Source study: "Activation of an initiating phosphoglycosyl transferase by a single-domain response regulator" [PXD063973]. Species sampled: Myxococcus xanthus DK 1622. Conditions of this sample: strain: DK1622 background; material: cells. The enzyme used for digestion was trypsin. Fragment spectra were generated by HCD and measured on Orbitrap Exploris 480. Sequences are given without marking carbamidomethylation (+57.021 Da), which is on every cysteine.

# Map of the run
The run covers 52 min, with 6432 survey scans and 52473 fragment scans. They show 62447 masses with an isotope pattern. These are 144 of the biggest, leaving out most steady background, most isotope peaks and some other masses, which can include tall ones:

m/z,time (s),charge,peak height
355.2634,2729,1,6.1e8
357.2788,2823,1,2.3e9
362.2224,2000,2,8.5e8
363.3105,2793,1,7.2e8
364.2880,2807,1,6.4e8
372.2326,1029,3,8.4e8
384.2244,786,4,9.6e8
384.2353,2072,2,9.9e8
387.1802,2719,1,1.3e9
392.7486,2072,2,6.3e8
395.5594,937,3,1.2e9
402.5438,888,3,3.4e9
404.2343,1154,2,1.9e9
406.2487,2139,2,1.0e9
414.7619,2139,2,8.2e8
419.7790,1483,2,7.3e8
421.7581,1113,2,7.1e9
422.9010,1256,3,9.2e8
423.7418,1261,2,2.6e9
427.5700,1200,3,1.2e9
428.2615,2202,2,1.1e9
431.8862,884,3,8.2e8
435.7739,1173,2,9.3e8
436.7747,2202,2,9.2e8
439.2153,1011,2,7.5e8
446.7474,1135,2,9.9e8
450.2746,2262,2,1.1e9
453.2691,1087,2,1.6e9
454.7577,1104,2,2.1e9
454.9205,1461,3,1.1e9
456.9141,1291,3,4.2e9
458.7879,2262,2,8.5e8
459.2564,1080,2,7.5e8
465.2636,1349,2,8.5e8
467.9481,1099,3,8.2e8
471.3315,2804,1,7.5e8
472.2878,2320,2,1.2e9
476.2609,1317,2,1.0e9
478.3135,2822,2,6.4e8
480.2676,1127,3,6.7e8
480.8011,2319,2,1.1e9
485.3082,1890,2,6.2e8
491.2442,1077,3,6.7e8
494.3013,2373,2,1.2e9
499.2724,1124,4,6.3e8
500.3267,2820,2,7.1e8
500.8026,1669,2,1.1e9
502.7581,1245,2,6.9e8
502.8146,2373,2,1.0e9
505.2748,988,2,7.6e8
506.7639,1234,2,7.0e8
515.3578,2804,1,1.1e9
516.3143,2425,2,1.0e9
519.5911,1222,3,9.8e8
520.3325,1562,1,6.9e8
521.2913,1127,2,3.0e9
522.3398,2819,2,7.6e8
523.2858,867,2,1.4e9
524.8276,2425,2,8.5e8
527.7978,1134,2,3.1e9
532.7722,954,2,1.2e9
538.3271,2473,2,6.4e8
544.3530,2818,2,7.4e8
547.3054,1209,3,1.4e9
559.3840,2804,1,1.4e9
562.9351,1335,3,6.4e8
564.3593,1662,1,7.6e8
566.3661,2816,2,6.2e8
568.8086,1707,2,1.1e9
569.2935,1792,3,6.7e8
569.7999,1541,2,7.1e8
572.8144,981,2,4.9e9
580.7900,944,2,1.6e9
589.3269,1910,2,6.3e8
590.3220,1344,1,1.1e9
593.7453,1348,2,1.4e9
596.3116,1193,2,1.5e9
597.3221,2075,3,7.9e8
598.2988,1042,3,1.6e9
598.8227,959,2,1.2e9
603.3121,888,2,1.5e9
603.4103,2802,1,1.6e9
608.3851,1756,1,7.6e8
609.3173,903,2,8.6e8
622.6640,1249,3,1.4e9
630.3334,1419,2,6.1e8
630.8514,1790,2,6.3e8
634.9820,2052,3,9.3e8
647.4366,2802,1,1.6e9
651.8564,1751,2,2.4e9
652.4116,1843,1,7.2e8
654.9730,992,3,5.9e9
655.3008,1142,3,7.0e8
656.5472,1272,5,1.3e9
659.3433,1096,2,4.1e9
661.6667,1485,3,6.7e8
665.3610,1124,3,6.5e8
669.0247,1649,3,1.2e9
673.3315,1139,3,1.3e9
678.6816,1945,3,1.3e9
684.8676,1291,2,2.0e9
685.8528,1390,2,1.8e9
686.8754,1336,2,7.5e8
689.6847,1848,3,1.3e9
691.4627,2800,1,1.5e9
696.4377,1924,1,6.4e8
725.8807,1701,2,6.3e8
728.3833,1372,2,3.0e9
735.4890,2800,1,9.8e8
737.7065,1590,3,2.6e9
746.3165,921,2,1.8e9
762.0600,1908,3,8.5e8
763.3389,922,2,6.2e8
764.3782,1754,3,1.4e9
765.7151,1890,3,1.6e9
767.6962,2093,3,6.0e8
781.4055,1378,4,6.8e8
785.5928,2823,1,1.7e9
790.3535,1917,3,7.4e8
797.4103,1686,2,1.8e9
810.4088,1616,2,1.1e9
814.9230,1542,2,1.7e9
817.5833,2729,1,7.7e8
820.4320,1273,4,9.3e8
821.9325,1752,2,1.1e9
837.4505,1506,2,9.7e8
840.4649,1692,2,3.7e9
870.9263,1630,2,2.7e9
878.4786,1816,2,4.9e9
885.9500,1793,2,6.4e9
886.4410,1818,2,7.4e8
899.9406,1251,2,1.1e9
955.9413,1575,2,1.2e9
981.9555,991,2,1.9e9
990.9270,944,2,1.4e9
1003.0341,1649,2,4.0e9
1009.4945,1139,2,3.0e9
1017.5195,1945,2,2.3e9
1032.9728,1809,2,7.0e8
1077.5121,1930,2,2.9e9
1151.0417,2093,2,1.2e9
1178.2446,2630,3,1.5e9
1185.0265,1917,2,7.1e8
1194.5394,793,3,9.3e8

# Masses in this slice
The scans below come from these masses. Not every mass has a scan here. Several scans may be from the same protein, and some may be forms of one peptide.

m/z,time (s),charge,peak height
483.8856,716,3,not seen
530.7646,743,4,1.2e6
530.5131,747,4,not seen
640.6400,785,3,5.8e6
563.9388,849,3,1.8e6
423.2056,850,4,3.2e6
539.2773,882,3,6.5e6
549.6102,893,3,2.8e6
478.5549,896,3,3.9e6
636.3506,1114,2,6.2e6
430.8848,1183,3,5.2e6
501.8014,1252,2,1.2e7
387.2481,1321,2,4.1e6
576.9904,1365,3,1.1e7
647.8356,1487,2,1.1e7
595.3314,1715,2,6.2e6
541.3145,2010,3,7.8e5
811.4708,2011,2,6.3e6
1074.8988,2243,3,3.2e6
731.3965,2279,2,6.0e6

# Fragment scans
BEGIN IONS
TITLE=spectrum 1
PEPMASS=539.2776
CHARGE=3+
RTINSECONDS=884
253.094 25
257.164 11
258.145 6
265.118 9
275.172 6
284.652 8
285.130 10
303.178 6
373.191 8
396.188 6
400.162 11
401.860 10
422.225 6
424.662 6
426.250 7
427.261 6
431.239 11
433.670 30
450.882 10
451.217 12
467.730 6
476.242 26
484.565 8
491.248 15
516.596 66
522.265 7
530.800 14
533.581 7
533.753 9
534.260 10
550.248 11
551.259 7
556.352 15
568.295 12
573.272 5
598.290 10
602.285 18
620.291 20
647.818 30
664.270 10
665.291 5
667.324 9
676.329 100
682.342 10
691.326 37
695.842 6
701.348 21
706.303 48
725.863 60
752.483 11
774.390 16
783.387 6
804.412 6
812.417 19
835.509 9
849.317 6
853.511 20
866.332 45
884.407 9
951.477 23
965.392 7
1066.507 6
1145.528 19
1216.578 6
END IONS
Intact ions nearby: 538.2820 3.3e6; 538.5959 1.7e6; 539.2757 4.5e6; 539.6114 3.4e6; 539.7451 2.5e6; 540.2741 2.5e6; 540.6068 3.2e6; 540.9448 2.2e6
ID: TLGKAPDELAESEQK
Confidence: 0.99
Alternatives: nothing close
From: DNA polymerase III subunit gamma/tau (dnaX, Q1DAZ7)
Fragment ions: {"691.326": "y(6)", "701.348": "y(13) 2+", "620.291": "y(5)", "1145.528": "y(10)", "812.417": "b(8)", "602.285": "y(5)-H2O", "491.248": "y(4)", "257.164": "y(2)-H2O", "258.145": "y(2)-NH3", "1216.578": "y(11)", "804.412": "y(7)", "275.172": "y(2)", "573.272": "y(10) 2+"}

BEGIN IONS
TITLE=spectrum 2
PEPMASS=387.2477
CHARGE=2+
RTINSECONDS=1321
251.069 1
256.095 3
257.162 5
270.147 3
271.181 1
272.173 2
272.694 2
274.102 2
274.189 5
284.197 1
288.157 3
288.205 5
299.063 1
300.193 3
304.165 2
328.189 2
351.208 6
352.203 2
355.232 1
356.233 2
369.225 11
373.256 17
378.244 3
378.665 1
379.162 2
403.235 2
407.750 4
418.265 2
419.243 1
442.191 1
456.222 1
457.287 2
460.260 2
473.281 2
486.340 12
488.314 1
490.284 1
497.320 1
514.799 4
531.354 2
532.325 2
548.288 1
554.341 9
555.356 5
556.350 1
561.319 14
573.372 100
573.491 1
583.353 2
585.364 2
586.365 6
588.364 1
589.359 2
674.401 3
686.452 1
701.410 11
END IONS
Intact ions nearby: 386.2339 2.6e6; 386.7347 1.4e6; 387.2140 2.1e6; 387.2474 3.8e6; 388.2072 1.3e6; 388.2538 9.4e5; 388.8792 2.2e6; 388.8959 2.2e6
ID: SLSLVVR
Confidence: 0.99
Alternatives: nothing close
From: DNA polymerase III subunit gamma/tau (dnaX, Q1DAZ7)
Fragment ions: {"573.372": "y(5)", "373.256": "y(3)", "486.340": "y(4)", "257.162": "y(2)-NH3", "274.189": "y(2)", "555.356": "y(5)-H2O", "270.147": "b(3)-H2O", "288.157": "b(3)", "378.244": "precursor-H2O 2+", "300.193": "int(SLV)", "356.233": "y(3)-NH3", "556.350": "y(5)-NH3", "686.452": "y(6)"}

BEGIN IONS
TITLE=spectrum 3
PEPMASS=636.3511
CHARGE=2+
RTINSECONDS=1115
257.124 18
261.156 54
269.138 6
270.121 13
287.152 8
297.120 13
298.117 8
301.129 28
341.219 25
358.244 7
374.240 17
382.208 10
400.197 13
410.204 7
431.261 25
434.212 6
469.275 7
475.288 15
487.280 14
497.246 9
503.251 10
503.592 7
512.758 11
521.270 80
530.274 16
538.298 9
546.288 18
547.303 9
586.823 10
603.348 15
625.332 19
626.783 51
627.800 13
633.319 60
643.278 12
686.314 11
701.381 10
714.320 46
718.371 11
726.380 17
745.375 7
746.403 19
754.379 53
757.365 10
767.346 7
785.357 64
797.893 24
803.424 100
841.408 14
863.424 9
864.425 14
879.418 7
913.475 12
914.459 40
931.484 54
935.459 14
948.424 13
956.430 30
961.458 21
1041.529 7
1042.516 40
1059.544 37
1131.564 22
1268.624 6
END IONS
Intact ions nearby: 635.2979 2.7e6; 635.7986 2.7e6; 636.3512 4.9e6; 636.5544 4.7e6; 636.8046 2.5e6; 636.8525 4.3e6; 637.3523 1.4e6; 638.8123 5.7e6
ID: VLQQGLSDGLGGK
Confidence: 0.99
Alternatives: nothing close
From: Peptidyl-prolyl cis-trans isomerase (MXAN_3584, Q1D6E9)
Fragment ions: {"803.424": "y(9)", "521.270": "y(11)-H2O 2+", "633.319": "y(7)", "931.484": "y(10)", "261.156": "y(3)", "1042.516": "y(11)-NH3", "914.459": "y(10)-NH3", "1059.544": "y(11)", "431.261": "y(5)", "341.219": "b(3)", "746.403": "y(8)", "546.288": "y(6)", "257.124": "int(QQ)", "374.240": "y(4)", "530.274": "y(11) 2+", "913.475": "y(10)-H2O", "586.823": "y(12) 2+", "1041.529": "y(11)-H2O", "469.275": "b(4)"}

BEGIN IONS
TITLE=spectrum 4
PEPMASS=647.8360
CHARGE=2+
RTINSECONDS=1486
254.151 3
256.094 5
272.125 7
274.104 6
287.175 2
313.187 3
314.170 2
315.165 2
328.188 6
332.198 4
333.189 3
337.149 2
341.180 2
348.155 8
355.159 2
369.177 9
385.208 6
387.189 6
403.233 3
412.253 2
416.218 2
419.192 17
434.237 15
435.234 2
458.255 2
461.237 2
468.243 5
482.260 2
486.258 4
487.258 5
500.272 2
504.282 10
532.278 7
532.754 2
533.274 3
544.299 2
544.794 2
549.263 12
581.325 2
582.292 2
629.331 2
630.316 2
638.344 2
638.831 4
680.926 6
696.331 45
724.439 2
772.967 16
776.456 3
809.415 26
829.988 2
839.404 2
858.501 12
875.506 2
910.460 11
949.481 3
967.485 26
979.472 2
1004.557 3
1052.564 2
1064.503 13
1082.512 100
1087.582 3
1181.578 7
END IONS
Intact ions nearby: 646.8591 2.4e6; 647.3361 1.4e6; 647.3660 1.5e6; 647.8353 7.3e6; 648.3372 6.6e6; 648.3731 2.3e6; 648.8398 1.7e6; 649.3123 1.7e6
ID: LVDGTIFDTSAR
Confidence: 0.99
Alternatives: nothing close
From: Peptidyl-prolyl cis-trans isomerase (MXAN_3584, Q1D6E9)
Fragment ions: {"1082.512": "y(10)", "696.331": "y(6)", "967.485": "y(9)", "809.415": "y(7)", "434.237": "y(4)", "1064.503": "y(10)-H2O", "549.263": "y(5)", "910.460": "y(8)", "272.125": "int(VDG)", "1181.578": "y(11)", "328.188": "b(3)", "385.208": "b(4)", "274.104": "int(DGT)", "387.189": "int(DGTI)", "468.243": "b(5)-H2O", "256.094": "int(DGT-H2O)", "486.258": "b(5)", "638.831": "precursor-H2O 2+", "949.481": "y(9)-H2O", "333.189": "y(3)", "532.754": "y(10)-H2O 2+", "581.325": "b(6)-H2O", "582.292": "y(11)-H2O 2+"}

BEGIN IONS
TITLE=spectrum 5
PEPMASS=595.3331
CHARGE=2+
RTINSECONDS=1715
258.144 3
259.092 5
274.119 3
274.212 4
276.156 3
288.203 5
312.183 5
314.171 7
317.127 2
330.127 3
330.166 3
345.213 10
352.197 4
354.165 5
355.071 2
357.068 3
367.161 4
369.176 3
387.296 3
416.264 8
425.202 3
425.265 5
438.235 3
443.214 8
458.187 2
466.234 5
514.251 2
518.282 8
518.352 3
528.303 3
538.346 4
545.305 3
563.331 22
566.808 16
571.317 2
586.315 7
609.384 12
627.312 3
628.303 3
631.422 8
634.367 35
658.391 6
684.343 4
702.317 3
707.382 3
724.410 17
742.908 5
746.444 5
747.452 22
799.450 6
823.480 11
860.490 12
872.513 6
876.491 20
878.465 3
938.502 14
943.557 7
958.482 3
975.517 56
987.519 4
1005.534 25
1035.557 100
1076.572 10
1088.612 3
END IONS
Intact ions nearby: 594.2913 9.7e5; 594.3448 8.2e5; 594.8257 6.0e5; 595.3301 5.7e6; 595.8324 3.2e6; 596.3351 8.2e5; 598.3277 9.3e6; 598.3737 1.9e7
ID: LAEELAFQLR
Confidence: 0.99
Alternatives: nothing close
From: DNA polymerase III subunit gamma/tau (dnaX, Q1DAZ7)
Fragment ions: {"634.367": "y(5)", "1005.534": "y(8)", "563.331": "y(4)", "747.452": "y(6)", "876.491": "y(7)", "1076.572": "y(9)", "443.214": "b(4)", "416.264": "y(3)", "314.171": "b(3)", "288.203": "y(2)", "987.519": "y(8)-H2O", "425.202": "b(4)-H2O", "330.127": "int(AEE)"}
Probable second peptide in the scan: NMATIIEVAAR (2+, m/z 594.82): b(3) 317.127, y(5) 545.305, y(6) 658.391, y(9) 943.557

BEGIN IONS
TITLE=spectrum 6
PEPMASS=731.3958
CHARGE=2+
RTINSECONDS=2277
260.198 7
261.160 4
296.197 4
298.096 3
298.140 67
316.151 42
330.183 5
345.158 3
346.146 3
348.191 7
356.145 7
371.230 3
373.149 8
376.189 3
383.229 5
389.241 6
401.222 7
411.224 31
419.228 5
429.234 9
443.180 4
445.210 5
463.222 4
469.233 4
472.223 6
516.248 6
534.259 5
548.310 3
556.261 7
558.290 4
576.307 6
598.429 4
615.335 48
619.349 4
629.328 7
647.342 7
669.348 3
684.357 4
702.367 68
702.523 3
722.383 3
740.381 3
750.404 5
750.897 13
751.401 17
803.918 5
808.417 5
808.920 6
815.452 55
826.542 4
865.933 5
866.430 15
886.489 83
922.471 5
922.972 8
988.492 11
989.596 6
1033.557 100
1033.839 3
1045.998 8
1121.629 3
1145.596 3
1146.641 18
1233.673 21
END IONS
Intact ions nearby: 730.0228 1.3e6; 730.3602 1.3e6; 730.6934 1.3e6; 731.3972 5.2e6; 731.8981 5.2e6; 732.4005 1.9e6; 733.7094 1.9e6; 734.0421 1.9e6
ID: DLSLFALSPEELK
Confidence: 0.99
Alternatives: nothing close
From: Peptidyl-prolyl cis-trans isomerase (MXAN_3584, Q1D6E9)
Fragment ions: {"1033.557": "y(9)", "886.489": "y(8)", "702.367": "y(6)", "298.140": "b(3)-H2O", "815.452": "y(7)", "615.335": "y(5)", "316.151": "b(3)", "411.224": "b(4)-H2O", "1233.673": "y(11)", "1146.641": "y(10)", "429.234": "b(4)", "647.342": "b(6)", "260.198": "y(2)", "629.328": "b(6)-H2O", "348.191": "int(SLF)", "356.145": "int(PEE)", "389.241": "y(3)", "576.307": "b(5)", "419.228": "int(SLFA)", "330.183": "int(SLF-H2O)", "684.357": "y(6)-H2O", "469.233": "int(PEEL)", "619.349": "a(6)", "443.180": "int(SPEE)", "261.160": "int(LF)", "558.290": "b(5)-H2O", "371.230": "y(3)-H2O", "548.310": "a(5)"}

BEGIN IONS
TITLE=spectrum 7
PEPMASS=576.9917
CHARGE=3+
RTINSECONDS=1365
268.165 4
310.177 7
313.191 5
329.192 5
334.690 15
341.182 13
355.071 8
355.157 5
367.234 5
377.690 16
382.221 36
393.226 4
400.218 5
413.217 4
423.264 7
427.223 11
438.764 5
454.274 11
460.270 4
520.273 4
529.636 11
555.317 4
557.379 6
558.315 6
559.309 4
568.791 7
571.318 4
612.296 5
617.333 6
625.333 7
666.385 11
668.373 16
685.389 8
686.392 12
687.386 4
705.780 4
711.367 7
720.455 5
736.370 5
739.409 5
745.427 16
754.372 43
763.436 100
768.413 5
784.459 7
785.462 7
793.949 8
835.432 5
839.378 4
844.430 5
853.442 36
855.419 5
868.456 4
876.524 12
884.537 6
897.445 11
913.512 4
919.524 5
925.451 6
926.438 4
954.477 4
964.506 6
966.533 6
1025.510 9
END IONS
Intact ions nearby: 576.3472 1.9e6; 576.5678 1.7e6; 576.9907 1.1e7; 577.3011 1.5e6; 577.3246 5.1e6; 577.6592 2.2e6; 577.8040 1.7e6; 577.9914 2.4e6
ID: AAKEPGAEVLPSGVIYK
Confidence: 0.99
Alternatives: nothing close
From: Peptidyl-prolyl cis-trans isomerase (MXAN_3584, Q1D6E9)
Fragment ions: {"763.436": "y(7)", "754.372": "b(8)", "853.442": "b(9)", "382.221": "y(7) 2+", "745.427": "y(7)-H2O", "377.690": "b(8) 2+", "341.182": "int(PSGV)", "876.524": "y(8)", "529.636": "y(15) 3+", "427.223": "b(9) 2+", "666.385": "y(6)", "793.949": "y(15) 2+", "625.333": "b(7)", "423.264": "y(3)", "310.177": "y(2)", "966.533": "b(10)", "617.333": "int(PSGVIY)", "438.764": "y(8) 2+", "736.370": "b(8)-H2O", "835.432": "b(9)-H2O", "400.218": "b(4)", "571.318": "precursor-NH3 3+"}

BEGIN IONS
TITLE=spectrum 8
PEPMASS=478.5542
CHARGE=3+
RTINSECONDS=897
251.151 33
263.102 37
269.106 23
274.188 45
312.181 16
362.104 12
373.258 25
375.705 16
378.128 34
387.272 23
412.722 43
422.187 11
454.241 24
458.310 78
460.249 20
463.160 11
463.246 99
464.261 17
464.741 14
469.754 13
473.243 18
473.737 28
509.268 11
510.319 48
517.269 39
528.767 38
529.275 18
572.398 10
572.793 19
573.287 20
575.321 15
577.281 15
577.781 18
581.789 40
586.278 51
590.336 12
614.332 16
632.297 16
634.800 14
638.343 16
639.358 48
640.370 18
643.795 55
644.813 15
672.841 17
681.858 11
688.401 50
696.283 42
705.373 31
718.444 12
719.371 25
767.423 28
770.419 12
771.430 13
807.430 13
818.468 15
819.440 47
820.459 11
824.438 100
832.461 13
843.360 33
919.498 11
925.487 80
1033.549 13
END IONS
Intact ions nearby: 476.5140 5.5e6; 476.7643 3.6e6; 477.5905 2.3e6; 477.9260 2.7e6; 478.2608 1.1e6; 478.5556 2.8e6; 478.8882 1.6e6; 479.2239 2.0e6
ID: FDDMTGQEHVVR
Confidence: 0.99
Alternatives: nothing close
From: DNA polymerase III subunit gamma/tau (dnaX, Q1DAZ7)
Fragment ions: {"824.438": "y(7)", "463.246": "y(8) 2+", "925.487": "y(8)", "643.795": "y(11) 2+", "586.278": "y(10) 2+", "639.358": "y(5)", "510.319": "y(4)", "274.188": "y(2)", "412.722": "y(7) 2+", "528.767": "y(9) 2+", "263.102": "b(2)", "378.128": "b(3)", "767.423": "y(6)", "373.258": "y(3)", "454.241": "y(8)-H2O 2+", "577.781": "y(10)-H2O 2+ M+1", "577.281": "y(10)-H2O 2+", "362.104": "int(DDM)"}

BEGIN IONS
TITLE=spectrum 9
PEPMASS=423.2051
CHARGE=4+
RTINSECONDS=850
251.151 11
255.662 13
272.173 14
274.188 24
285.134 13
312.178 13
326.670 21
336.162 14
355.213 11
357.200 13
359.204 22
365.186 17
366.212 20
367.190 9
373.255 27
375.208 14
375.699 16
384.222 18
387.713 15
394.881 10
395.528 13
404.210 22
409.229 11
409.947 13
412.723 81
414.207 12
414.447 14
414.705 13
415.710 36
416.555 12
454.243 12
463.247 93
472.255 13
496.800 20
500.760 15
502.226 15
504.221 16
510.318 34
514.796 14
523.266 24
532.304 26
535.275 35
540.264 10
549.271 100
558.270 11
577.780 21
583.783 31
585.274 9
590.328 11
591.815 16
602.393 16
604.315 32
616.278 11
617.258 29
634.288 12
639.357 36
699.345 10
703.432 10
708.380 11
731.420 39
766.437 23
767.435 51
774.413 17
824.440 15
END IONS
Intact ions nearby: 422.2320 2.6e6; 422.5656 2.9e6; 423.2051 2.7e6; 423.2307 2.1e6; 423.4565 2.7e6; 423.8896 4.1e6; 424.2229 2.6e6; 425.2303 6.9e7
Relative to scan 8, the neutral mass is about 256.15 Da heavier. The peaks in common include scan 8's y(2), y(3), y(4), y(5), y(7), y(7) 2+ and y(8) 2+. Shifted by that mass: that scan's b(3) to 634.288 (b(5) here).
ID: QKFDDMTGQEHVVR
Confidence: 0.99
Alternatives: nothing close
From: DNA polymerase III subunit gamma/tau (dnaX, Q1DAZ7)
Fragment ions: {"463.247": "y(8) 2+", "412.723": "y(7) 2+", "639.357": "y(5)", "510.318": "y(4)", "617.258": "b(5)-NH3", "373.255": "y(3)", "274.188": "y(2)", "404.210": "y(7)-NH3 2+", "375.699": "y(6)-NH3 2+", "824.440": "y(7)", "502.226": "b(4)-NH3", "375.208": "y(6)-H2O 2+", "255.662": "y(4) 2+", "454.243": "y(8)-H2O 2+", "634.288": "b(5)", "616.278": "b(5)-H2O"}

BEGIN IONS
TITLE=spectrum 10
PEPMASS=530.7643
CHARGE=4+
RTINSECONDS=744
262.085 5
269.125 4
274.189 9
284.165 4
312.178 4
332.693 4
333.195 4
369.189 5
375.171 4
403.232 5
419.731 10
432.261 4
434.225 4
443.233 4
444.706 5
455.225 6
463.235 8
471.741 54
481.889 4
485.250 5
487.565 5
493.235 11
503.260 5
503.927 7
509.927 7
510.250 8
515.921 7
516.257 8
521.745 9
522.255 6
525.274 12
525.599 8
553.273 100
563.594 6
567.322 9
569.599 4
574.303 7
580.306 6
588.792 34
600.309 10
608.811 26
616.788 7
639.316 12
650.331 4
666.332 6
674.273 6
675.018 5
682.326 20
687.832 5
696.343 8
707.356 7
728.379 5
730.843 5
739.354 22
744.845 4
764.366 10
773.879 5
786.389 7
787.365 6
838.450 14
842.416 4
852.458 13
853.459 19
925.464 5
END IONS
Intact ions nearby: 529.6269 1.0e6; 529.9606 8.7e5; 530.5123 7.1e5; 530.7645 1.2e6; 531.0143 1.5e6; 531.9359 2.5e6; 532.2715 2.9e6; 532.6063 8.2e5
ID: AKLTCPGNTAYGERPPSGSR as its M+1 isotope
Confidence: 0.99
Alternatives: nothing close
From: Peptidyl-prolyl cis-trans isomerase (MXAN_3584, Q1D6E9)
Fragment ions: {"553.273": "y(10) 2+", "471.741": "y(9) 2+", "588.792": "y(11) 2+", "682.326": "b(13) 2+", "639.316": "y(12) 2+", "600.309": "y(6)", "764.366": "y(15)-H2O 2+", "696.343": "y(13) 2+", "463.235": "b(9)-H2O 2+", "516.257": "y(15) 3+ M+1", "515.921": "y(15) 3+", "574.303": "b(5)", "687.832": "y(13)-NH3 2+", "262.085": "int(TC)", "369.189": "y(10) 3+", "503.260": "y(5)", "485.250": "y(5)-H2O", "728.379": "b(7)", "925.464": "b(9)-H2O", "375.171": "int(LTC)", "842.416": "b(8)", "269.125": "int(PGN)", "434.225": "y(8)-H2O 2+", "443.233": "y(8) 2+"}

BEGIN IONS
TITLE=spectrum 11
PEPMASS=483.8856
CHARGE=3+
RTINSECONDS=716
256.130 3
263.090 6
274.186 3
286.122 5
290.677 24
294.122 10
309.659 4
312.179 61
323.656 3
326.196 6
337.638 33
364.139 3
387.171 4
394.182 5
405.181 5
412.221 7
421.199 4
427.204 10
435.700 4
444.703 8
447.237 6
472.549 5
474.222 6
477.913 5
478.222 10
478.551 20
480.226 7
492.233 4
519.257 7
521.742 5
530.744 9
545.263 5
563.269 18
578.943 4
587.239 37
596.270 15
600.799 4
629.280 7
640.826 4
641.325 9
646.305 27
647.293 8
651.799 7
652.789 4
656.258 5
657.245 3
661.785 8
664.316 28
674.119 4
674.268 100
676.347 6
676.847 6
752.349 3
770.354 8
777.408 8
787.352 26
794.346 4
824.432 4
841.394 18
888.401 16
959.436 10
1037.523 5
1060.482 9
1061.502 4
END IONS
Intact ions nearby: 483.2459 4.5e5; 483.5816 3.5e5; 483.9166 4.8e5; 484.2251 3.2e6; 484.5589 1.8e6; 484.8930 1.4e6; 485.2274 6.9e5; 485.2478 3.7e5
Compared with scan 8, this peptide measures about 15.99 Da heavier. Shared peaks include that scan's y(2) and y(7). Shifted by that mass, divided by the ion's charge: that scan's y(11) 2+ to 651.799.
ID: FDDM(+15.99)TGQEHVVR
Confidence: 0.90
Alternatives: nothing close
From: DNA polymerase III subunit gamma/tau (dnaX, Q1DAZ7)
Fragment ions: {"651.799": "y(11) 2+", "824.432": "y(7)", "274.186": "y(2)"}
Probable second peptide in the scan: KMMTATLSCDHR (3+, m/z 484.22): y(2) 312.179, y(3) 427.204, b(4) 492.233, b(5) 563.269, y(4) 587.239, b(6) 664.316, y(5) 674.268, y(6) 787.352, y(7) 888.401, y(8) 959.436, y(9) 1060.482

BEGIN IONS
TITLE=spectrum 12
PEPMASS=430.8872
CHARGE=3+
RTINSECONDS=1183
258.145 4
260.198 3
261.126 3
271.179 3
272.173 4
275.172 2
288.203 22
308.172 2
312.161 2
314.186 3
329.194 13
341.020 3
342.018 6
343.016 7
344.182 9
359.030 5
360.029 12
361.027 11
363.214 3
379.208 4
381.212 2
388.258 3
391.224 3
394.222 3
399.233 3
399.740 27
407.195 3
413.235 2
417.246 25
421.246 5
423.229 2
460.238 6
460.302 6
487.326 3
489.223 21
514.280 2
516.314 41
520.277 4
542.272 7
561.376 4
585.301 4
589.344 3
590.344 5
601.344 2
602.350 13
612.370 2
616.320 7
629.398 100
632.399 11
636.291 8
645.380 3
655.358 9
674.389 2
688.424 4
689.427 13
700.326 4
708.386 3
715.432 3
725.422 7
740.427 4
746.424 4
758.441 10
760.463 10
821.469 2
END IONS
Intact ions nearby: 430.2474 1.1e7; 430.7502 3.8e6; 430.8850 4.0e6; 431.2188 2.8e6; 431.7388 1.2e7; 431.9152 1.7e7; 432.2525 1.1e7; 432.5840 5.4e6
ID: VAHAYLFCGPR
Confidence: 0.90
Alternatives: nothing close
From: DNA polymerase III subunit gamma/tau (dnaX, Q1DAZ7)
Fragment ions: {"489.223": "y(4)", "329.194": "y(3)", "655.358": "b(6)", "636.291": "y(5)", "542.272": "b(5)", "272.173": "y(2)", "379.208": "b(4)", "514.280": "a(5)", "308.172": "b(3)"}
Probable second peptide in the scan: TELVEIR (2+, m/z 430.25): y(2) 288.203, b(3) 344.182, y(3) 417.246, y(4) 516.314, y(5) 629.398, y(6) 758.441

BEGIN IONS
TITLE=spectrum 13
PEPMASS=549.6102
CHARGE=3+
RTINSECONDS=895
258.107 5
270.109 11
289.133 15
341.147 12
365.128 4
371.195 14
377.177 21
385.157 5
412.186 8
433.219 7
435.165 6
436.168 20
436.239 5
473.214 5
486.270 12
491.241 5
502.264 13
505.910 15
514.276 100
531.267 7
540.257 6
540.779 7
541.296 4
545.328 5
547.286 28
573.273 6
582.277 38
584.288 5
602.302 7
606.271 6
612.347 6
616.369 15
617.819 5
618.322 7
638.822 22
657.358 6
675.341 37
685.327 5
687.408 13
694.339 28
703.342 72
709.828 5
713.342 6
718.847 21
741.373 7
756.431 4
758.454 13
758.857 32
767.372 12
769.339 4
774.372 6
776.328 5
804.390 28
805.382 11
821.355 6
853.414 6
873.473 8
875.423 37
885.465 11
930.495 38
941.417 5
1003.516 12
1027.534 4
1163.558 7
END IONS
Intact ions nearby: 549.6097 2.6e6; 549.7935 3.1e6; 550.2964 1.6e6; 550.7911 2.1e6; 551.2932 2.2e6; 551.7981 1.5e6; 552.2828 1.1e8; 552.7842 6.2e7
ID: LQEICKAEGAGISDR
Confidence: 0.99
Alternatives: nothing close
From: DNA polymerase III subunit gamma/tau (dnaX, Q1DAZ7)
Fragment ions: {"703.342": "y(13) 2+", "582.277": "y(11) 2+", "875.423": "y(9)", "675.341": "y(7)", "758.857": "y(14)-NH3 2+", "694.339": "y(13)-H2O 2+", "804.390": "y(8)", "547.286": "y(5)", "638.822": "y(12) 2+", "377.177": "y(3)", "289.133": "int(CK)", "371.195": "b(3)", "502.264": "y(10) 2+", "1003.516": "y(10)", "767.372": "y(14) 2+", "1163.558": "y(11)", "618.322": "y(6)", "573.273": "y(11)-H2O 2+", "258.107": "int(QE)"}

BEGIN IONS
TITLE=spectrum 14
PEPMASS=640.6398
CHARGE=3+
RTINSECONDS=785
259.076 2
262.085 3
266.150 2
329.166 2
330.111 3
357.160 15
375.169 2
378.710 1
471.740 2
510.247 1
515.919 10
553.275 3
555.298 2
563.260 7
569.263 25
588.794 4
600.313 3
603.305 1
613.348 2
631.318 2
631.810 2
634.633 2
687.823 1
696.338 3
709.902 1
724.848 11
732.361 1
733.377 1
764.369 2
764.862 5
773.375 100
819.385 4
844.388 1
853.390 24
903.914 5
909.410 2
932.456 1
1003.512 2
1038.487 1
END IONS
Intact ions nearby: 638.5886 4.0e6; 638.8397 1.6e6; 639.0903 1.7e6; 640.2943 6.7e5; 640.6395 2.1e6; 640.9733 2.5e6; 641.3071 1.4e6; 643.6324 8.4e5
ID: LTCPGNTAYGERPPSGSR
Confidence: 0.99
Alternatives: nothing close
From: Peptidyl-prolyl cis-trans isomerase (MXAN_3584, Q1D6E9)
Fragment ions: {"773.375": "y(15) 2+", "569.263": "y(16) 3+", "853.390": "y(16) 2+", "357.160": "b(3)-H2O", "724.848": "y(14) 2+", "515.919": "y(15) 3+", "764.862": "y(15)-NH3 2+", "903.914": "y(17) 2+", "588.794": "y(11) 2+", "262.085": "int(TC)", "696.338": "y(13) 2+", "553.275": "y(10) 2+", "600.313": "y(6)", "764.369": "y(15)-H2O 2+", "634.633": "precursor-H2O 3+", "471.740": "y(9) 2+", "375.169": "b(3)", "844.388": "y(16)-H2O 2+", "378.710": "y(7) 2+", "687.823": "y(13)-NH3 2+"}

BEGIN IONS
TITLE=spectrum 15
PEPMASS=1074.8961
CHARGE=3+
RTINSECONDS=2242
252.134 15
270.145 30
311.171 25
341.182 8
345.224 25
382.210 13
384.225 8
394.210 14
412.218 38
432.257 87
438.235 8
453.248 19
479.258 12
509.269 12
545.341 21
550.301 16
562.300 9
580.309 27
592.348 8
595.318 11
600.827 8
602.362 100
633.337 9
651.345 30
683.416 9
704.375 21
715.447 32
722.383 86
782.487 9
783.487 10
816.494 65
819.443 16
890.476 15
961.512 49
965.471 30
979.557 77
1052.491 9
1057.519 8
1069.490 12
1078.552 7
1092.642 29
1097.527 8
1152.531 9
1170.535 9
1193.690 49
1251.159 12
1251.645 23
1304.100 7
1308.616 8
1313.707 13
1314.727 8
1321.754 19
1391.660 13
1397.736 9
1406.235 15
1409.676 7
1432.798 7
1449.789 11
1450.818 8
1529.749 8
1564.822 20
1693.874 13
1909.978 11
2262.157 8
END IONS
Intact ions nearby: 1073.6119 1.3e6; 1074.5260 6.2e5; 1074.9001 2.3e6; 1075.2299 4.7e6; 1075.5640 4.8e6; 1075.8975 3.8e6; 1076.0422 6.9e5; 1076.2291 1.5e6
ID: AAPATPAAAPAAPAALSEEDQQTLYTLGLSIGR
Confidence: 0.99
Alternatives: nothing close
From: Peptidyl-prolyl cis-trans isomerase (MXAN_3584, Q1D6E9)
Fragment ions: {"602.362": "y(6)", "432.257": "y(4)", "722.383": "b(9)", "979.557": "y(9)", "816.494": "y(8)", "1193.690": "y(11)", "961.512": "b(12)", "412.218": "b(5)", "715.447": "y(7)", "270.145": "int(PAT)", "651.345": "b(8)", "1092.642": "y(10)", "580.309": "b(7)", "311.171": "b(4)", "345.224": "y(3)", "704.375": "b(9)-H2O", "545.341": "y(5)", "1564.822": "y(14)", "1321.754": "y(12)", "819.443": "b(10)", "1406.235": "y(28) 2+", "890.476": "b(11)", "252.134": "int(PAT-H2O)", "394.210": "b(5)-H2O", "1313.707": "b(16)", "1693.874": "y(15)", "1251.159": "y(24) 2+", "509.269": "b(6)", "479.258": "int(PAAAPA)", "633.337": "b(8)-H2O", "562.300": "b(7)-H2O", "384.225": "a(5)", "438.235": "int(PATPA)", "341.182": "int(APAT)", "2262.157": "y(21)"}

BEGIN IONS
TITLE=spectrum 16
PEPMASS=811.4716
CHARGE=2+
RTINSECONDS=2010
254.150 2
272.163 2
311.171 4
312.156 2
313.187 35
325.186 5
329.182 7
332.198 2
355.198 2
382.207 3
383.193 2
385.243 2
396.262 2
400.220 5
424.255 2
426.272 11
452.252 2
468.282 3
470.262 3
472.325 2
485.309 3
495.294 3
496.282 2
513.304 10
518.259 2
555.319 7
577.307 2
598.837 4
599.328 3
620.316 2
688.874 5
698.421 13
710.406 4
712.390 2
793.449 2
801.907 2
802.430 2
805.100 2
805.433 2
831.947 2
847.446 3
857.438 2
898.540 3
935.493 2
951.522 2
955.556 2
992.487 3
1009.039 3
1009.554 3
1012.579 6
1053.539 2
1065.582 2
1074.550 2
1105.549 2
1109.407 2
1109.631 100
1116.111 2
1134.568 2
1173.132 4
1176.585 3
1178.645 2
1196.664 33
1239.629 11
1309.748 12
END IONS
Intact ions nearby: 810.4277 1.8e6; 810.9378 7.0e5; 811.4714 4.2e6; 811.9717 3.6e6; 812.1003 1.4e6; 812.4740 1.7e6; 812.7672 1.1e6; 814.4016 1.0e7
ID: AIQLSPGGSIPELLAR
Confidence: 0.90
Alternatives: nothing close
From: DNA polymerase III subunit gamma/tau (dnaX, Q1DAZ7)
Fragment ions: {"1109.631": "y(11)", "313.187": "b(3)", "1196.664": "y(12)", "698.421": "y(6)", "1309.748": "y(13)", "426.272": "b(4)", "513.304": "b(5)", "555.319": "y(11) 2+", "329.182": "int(QLS)", "1012.579": "y(10)", "710.406": "y(14)-H2O 2+", "598.837": "y(12) 2+", "311.171": "int(QLS-H2O)", "495.294": "b(5)-H2O", "485.309": "a(5)", "898.540": "y(8)", "955.556": "y(9)", "355.198": "int(LSPG)", "472.325": "y(4)", "1178.645": "y(12)-H2O", "496.282": "b(5)-NH3"}

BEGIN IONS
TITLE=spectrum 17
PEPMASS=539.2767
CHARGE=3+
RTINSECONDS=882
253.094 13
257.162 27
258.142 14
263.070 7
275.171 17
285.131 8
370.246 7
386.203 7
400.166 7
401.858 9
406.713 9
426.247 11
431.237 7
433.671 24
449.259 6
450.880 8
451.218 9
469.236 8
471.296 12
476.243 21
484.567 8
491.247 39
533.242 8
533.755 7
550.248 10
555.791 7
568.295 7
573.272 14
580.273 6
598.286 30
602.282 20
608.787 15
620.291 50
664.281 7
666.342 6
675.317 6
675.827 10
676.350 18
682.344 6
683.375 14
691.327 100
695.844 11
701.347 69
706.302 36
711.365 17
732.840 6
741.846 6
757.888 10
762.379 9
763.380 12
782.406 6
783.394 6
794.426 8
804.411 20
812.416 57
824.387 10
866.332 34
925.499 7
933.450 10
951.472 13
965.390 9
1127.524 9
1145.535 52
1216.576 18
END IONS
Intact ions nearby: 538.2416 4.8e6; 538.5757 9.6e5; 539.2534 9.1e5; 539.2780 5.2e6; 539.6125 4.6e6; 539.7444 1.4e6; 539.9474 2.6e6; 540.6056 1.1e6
Same precursor as scan 1 and at about the same time. The peaks in common include scan 1's y(4), y(5), y(6), y(7), y(10), y(10) 2+, y(11) and y(13) 2+.
ID: TLGKAPDELAESEQK
Confidence: 0.99
Alternatives: nothing close
From: DNA polymerase III subunit gamma/tau (dnaX, Q1DAZ7)
Fragment ions: {"691.327": "y(6)", "701.347": "y(13) 2+", "812.416": "b(8)", "1145.535": "y(10)", "620.291": "y(5)", "491.247": "y(4)", "257.162": "y(2)-H2O", "804.411": "y(7)", "602.282": "y(5)-H2O", "1216.576": "y(11)", "275.171": "y(2)", "608.787": "y(11) 2+", "258.142": "y(2)-NH3", "573.272": "y(10) 2+", "683.375": "b(7)", "471.296": "b(5)", "933.450": "y(8)", "757.888": "y(14) 2+", "406.713": "b(8) 2+", "1127.524": "y(10)-H2O", "386.203": "y(3)-H2O", "925.499": "b(9)", "370.246": "int(LGKA)", "666.342": "b(7)-NH3"}

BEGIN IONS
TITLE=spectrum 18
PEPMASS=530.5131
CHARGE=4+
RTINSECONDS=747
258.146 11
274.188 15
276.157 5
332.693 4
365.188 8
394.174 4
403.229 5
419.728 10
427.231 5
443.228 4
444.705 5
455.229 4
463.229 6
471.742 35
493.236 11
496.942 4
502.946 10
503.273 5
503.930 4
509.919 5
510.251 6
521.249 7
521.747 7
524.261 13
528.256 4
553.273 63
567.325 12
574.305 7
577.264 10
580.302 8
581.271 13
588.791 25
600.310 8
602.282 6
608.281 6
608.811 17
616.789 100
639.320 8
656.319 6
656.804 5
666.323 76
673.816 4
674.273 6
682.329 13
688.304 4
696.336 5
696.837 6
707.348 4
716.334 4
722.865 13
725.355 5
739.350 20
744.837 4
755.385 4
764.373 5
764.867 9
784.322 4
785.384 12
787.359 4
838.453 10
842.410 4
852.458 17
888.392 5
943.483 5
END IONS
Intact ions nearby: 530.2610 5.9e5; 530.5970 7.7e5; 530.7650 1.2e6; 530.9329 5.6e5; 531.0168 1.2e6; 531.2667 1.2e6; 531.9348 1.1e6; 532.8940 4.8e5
Compared with scan 14, this peptide measures about 199.13 Da heavier. Shared peaks include scan 14's y(6), y(9) 2+, y(10) 2+, y(11) 2+ and y(13) 2+. Moved by the same mass: scan 14's b(3) to 574.305 (b(5) here).
ID: AKLTCPGNTAYGERPPSGSR
Confidence: 0.90
Alternatives: nothing close
From: Peptidyl-prolyl cis-trans isomerase (MXAN_3584, Q1D6E9)
Fragment ions: {"553.273": "y(10) 2+", "471.742": "y(9) 2+", "588.791": "y(11) 2+", "682.329": "b(13) 2+", "764.867": "y(15)-NH3 2+", "639.320": "y(12) 2+", "600.310": "y(6)", "574.305": "b(5)", "463.229": "b(9)-H2O 2+", "696.837": "y(13) 2+ M+1", "764.373": "y(15)-H2O 2+", "943.483": "b(9)", "696.336": "y(13) 2+", "443.228": "y(8) 2+", "673.816": "b(13)-NH3 2+", "716.334": "y(14)-NH3 2+", "842.410": "b(8)"}

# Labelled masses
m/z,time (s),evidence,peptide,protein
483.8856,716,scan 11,FDDM(+15.99)TGQEHVVR,dnaX
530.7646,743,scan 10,AKLTCPGNTAYGERPPSGSR as its M+1 isotope,Peptidyl-prolyl cis-trans isomerase (Q1D6E9)
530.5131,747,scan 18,AKLTCPGNTAYGERPPSGSR,Peptidyl-prolyl cis-trans isomerase (Q1D6E9)
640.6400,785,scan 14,LTCPGNTAYGERPPSGSR,Peptidyl-prolyl cis-trans isomerase (Q1D6E9)
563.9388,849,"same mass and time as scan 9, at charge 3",QKFDDMTGQEHVVR,dnaX
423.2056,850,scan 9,QKFDDMTGQEHVVR,dnaX
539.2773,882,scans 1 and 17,TLGKAPDELAESEQK,dnaX
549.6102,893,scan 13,LQEICKAEGAGISDR,dnaX
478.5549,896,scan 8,FDDMTGQEHVVR,dnaX
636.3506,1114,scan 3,VLQQGLSDGLGGK,Peptidyl-prolyl cis-trans isomerase (Q1D6E9)
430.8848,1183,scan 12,VAHAYLFCGPR,dnaX
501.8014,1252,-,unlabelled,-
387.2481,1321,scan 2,SLSLVVR,dnaX
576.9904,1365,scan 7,AAKEPGAEVLPSGVIYK,Peptidyl-prolyl cis-trans isomerase (Q1D6E9)
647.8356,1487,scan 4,LVDGTIFDTSAR,Peptidyl-prolyl cis-trans isomerase (Q1D6E9)
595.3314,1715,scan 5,LAEELAFQLR,dnaX
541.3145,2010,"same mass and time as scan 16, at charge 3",AIQLSPGGSIPELLAR,dnaX
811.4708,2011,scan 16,AIQLSPGGSIPELLAR,dnaX
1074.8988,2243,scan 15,AAPATPAAAPAAPAALSEEDQQTLYTLGLSIGR,Peptidyl-prolyl cis-trans isomerase (Q1D6E9)
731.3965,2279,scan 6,DLSLFALSPEELK,Peptidyl-prolyl cis-trans isomerase (Q1D6E9)

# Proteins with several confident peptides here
- Scans 1, 2, 5, 8, 9, 11, 12, 13, 16 and 17: 8 peptides of DNA polymerase III subunit gamma/tau (dnaX, Q1DAZ7). These scans cover residues 13-26, 37-47, 187-208, 281-290, 297-311 and 356-371 of its 402 residues.
- Scans 3, 4, 6, 7, 10, 14, 15 and 18: 7 peptides of Peptidyl-prolyl cis-trans isomerase (MXAN_3584, Q1D6E9). These scans cover residues 38-96, 128-144, 168-179 and 208-227 of its 251 residues.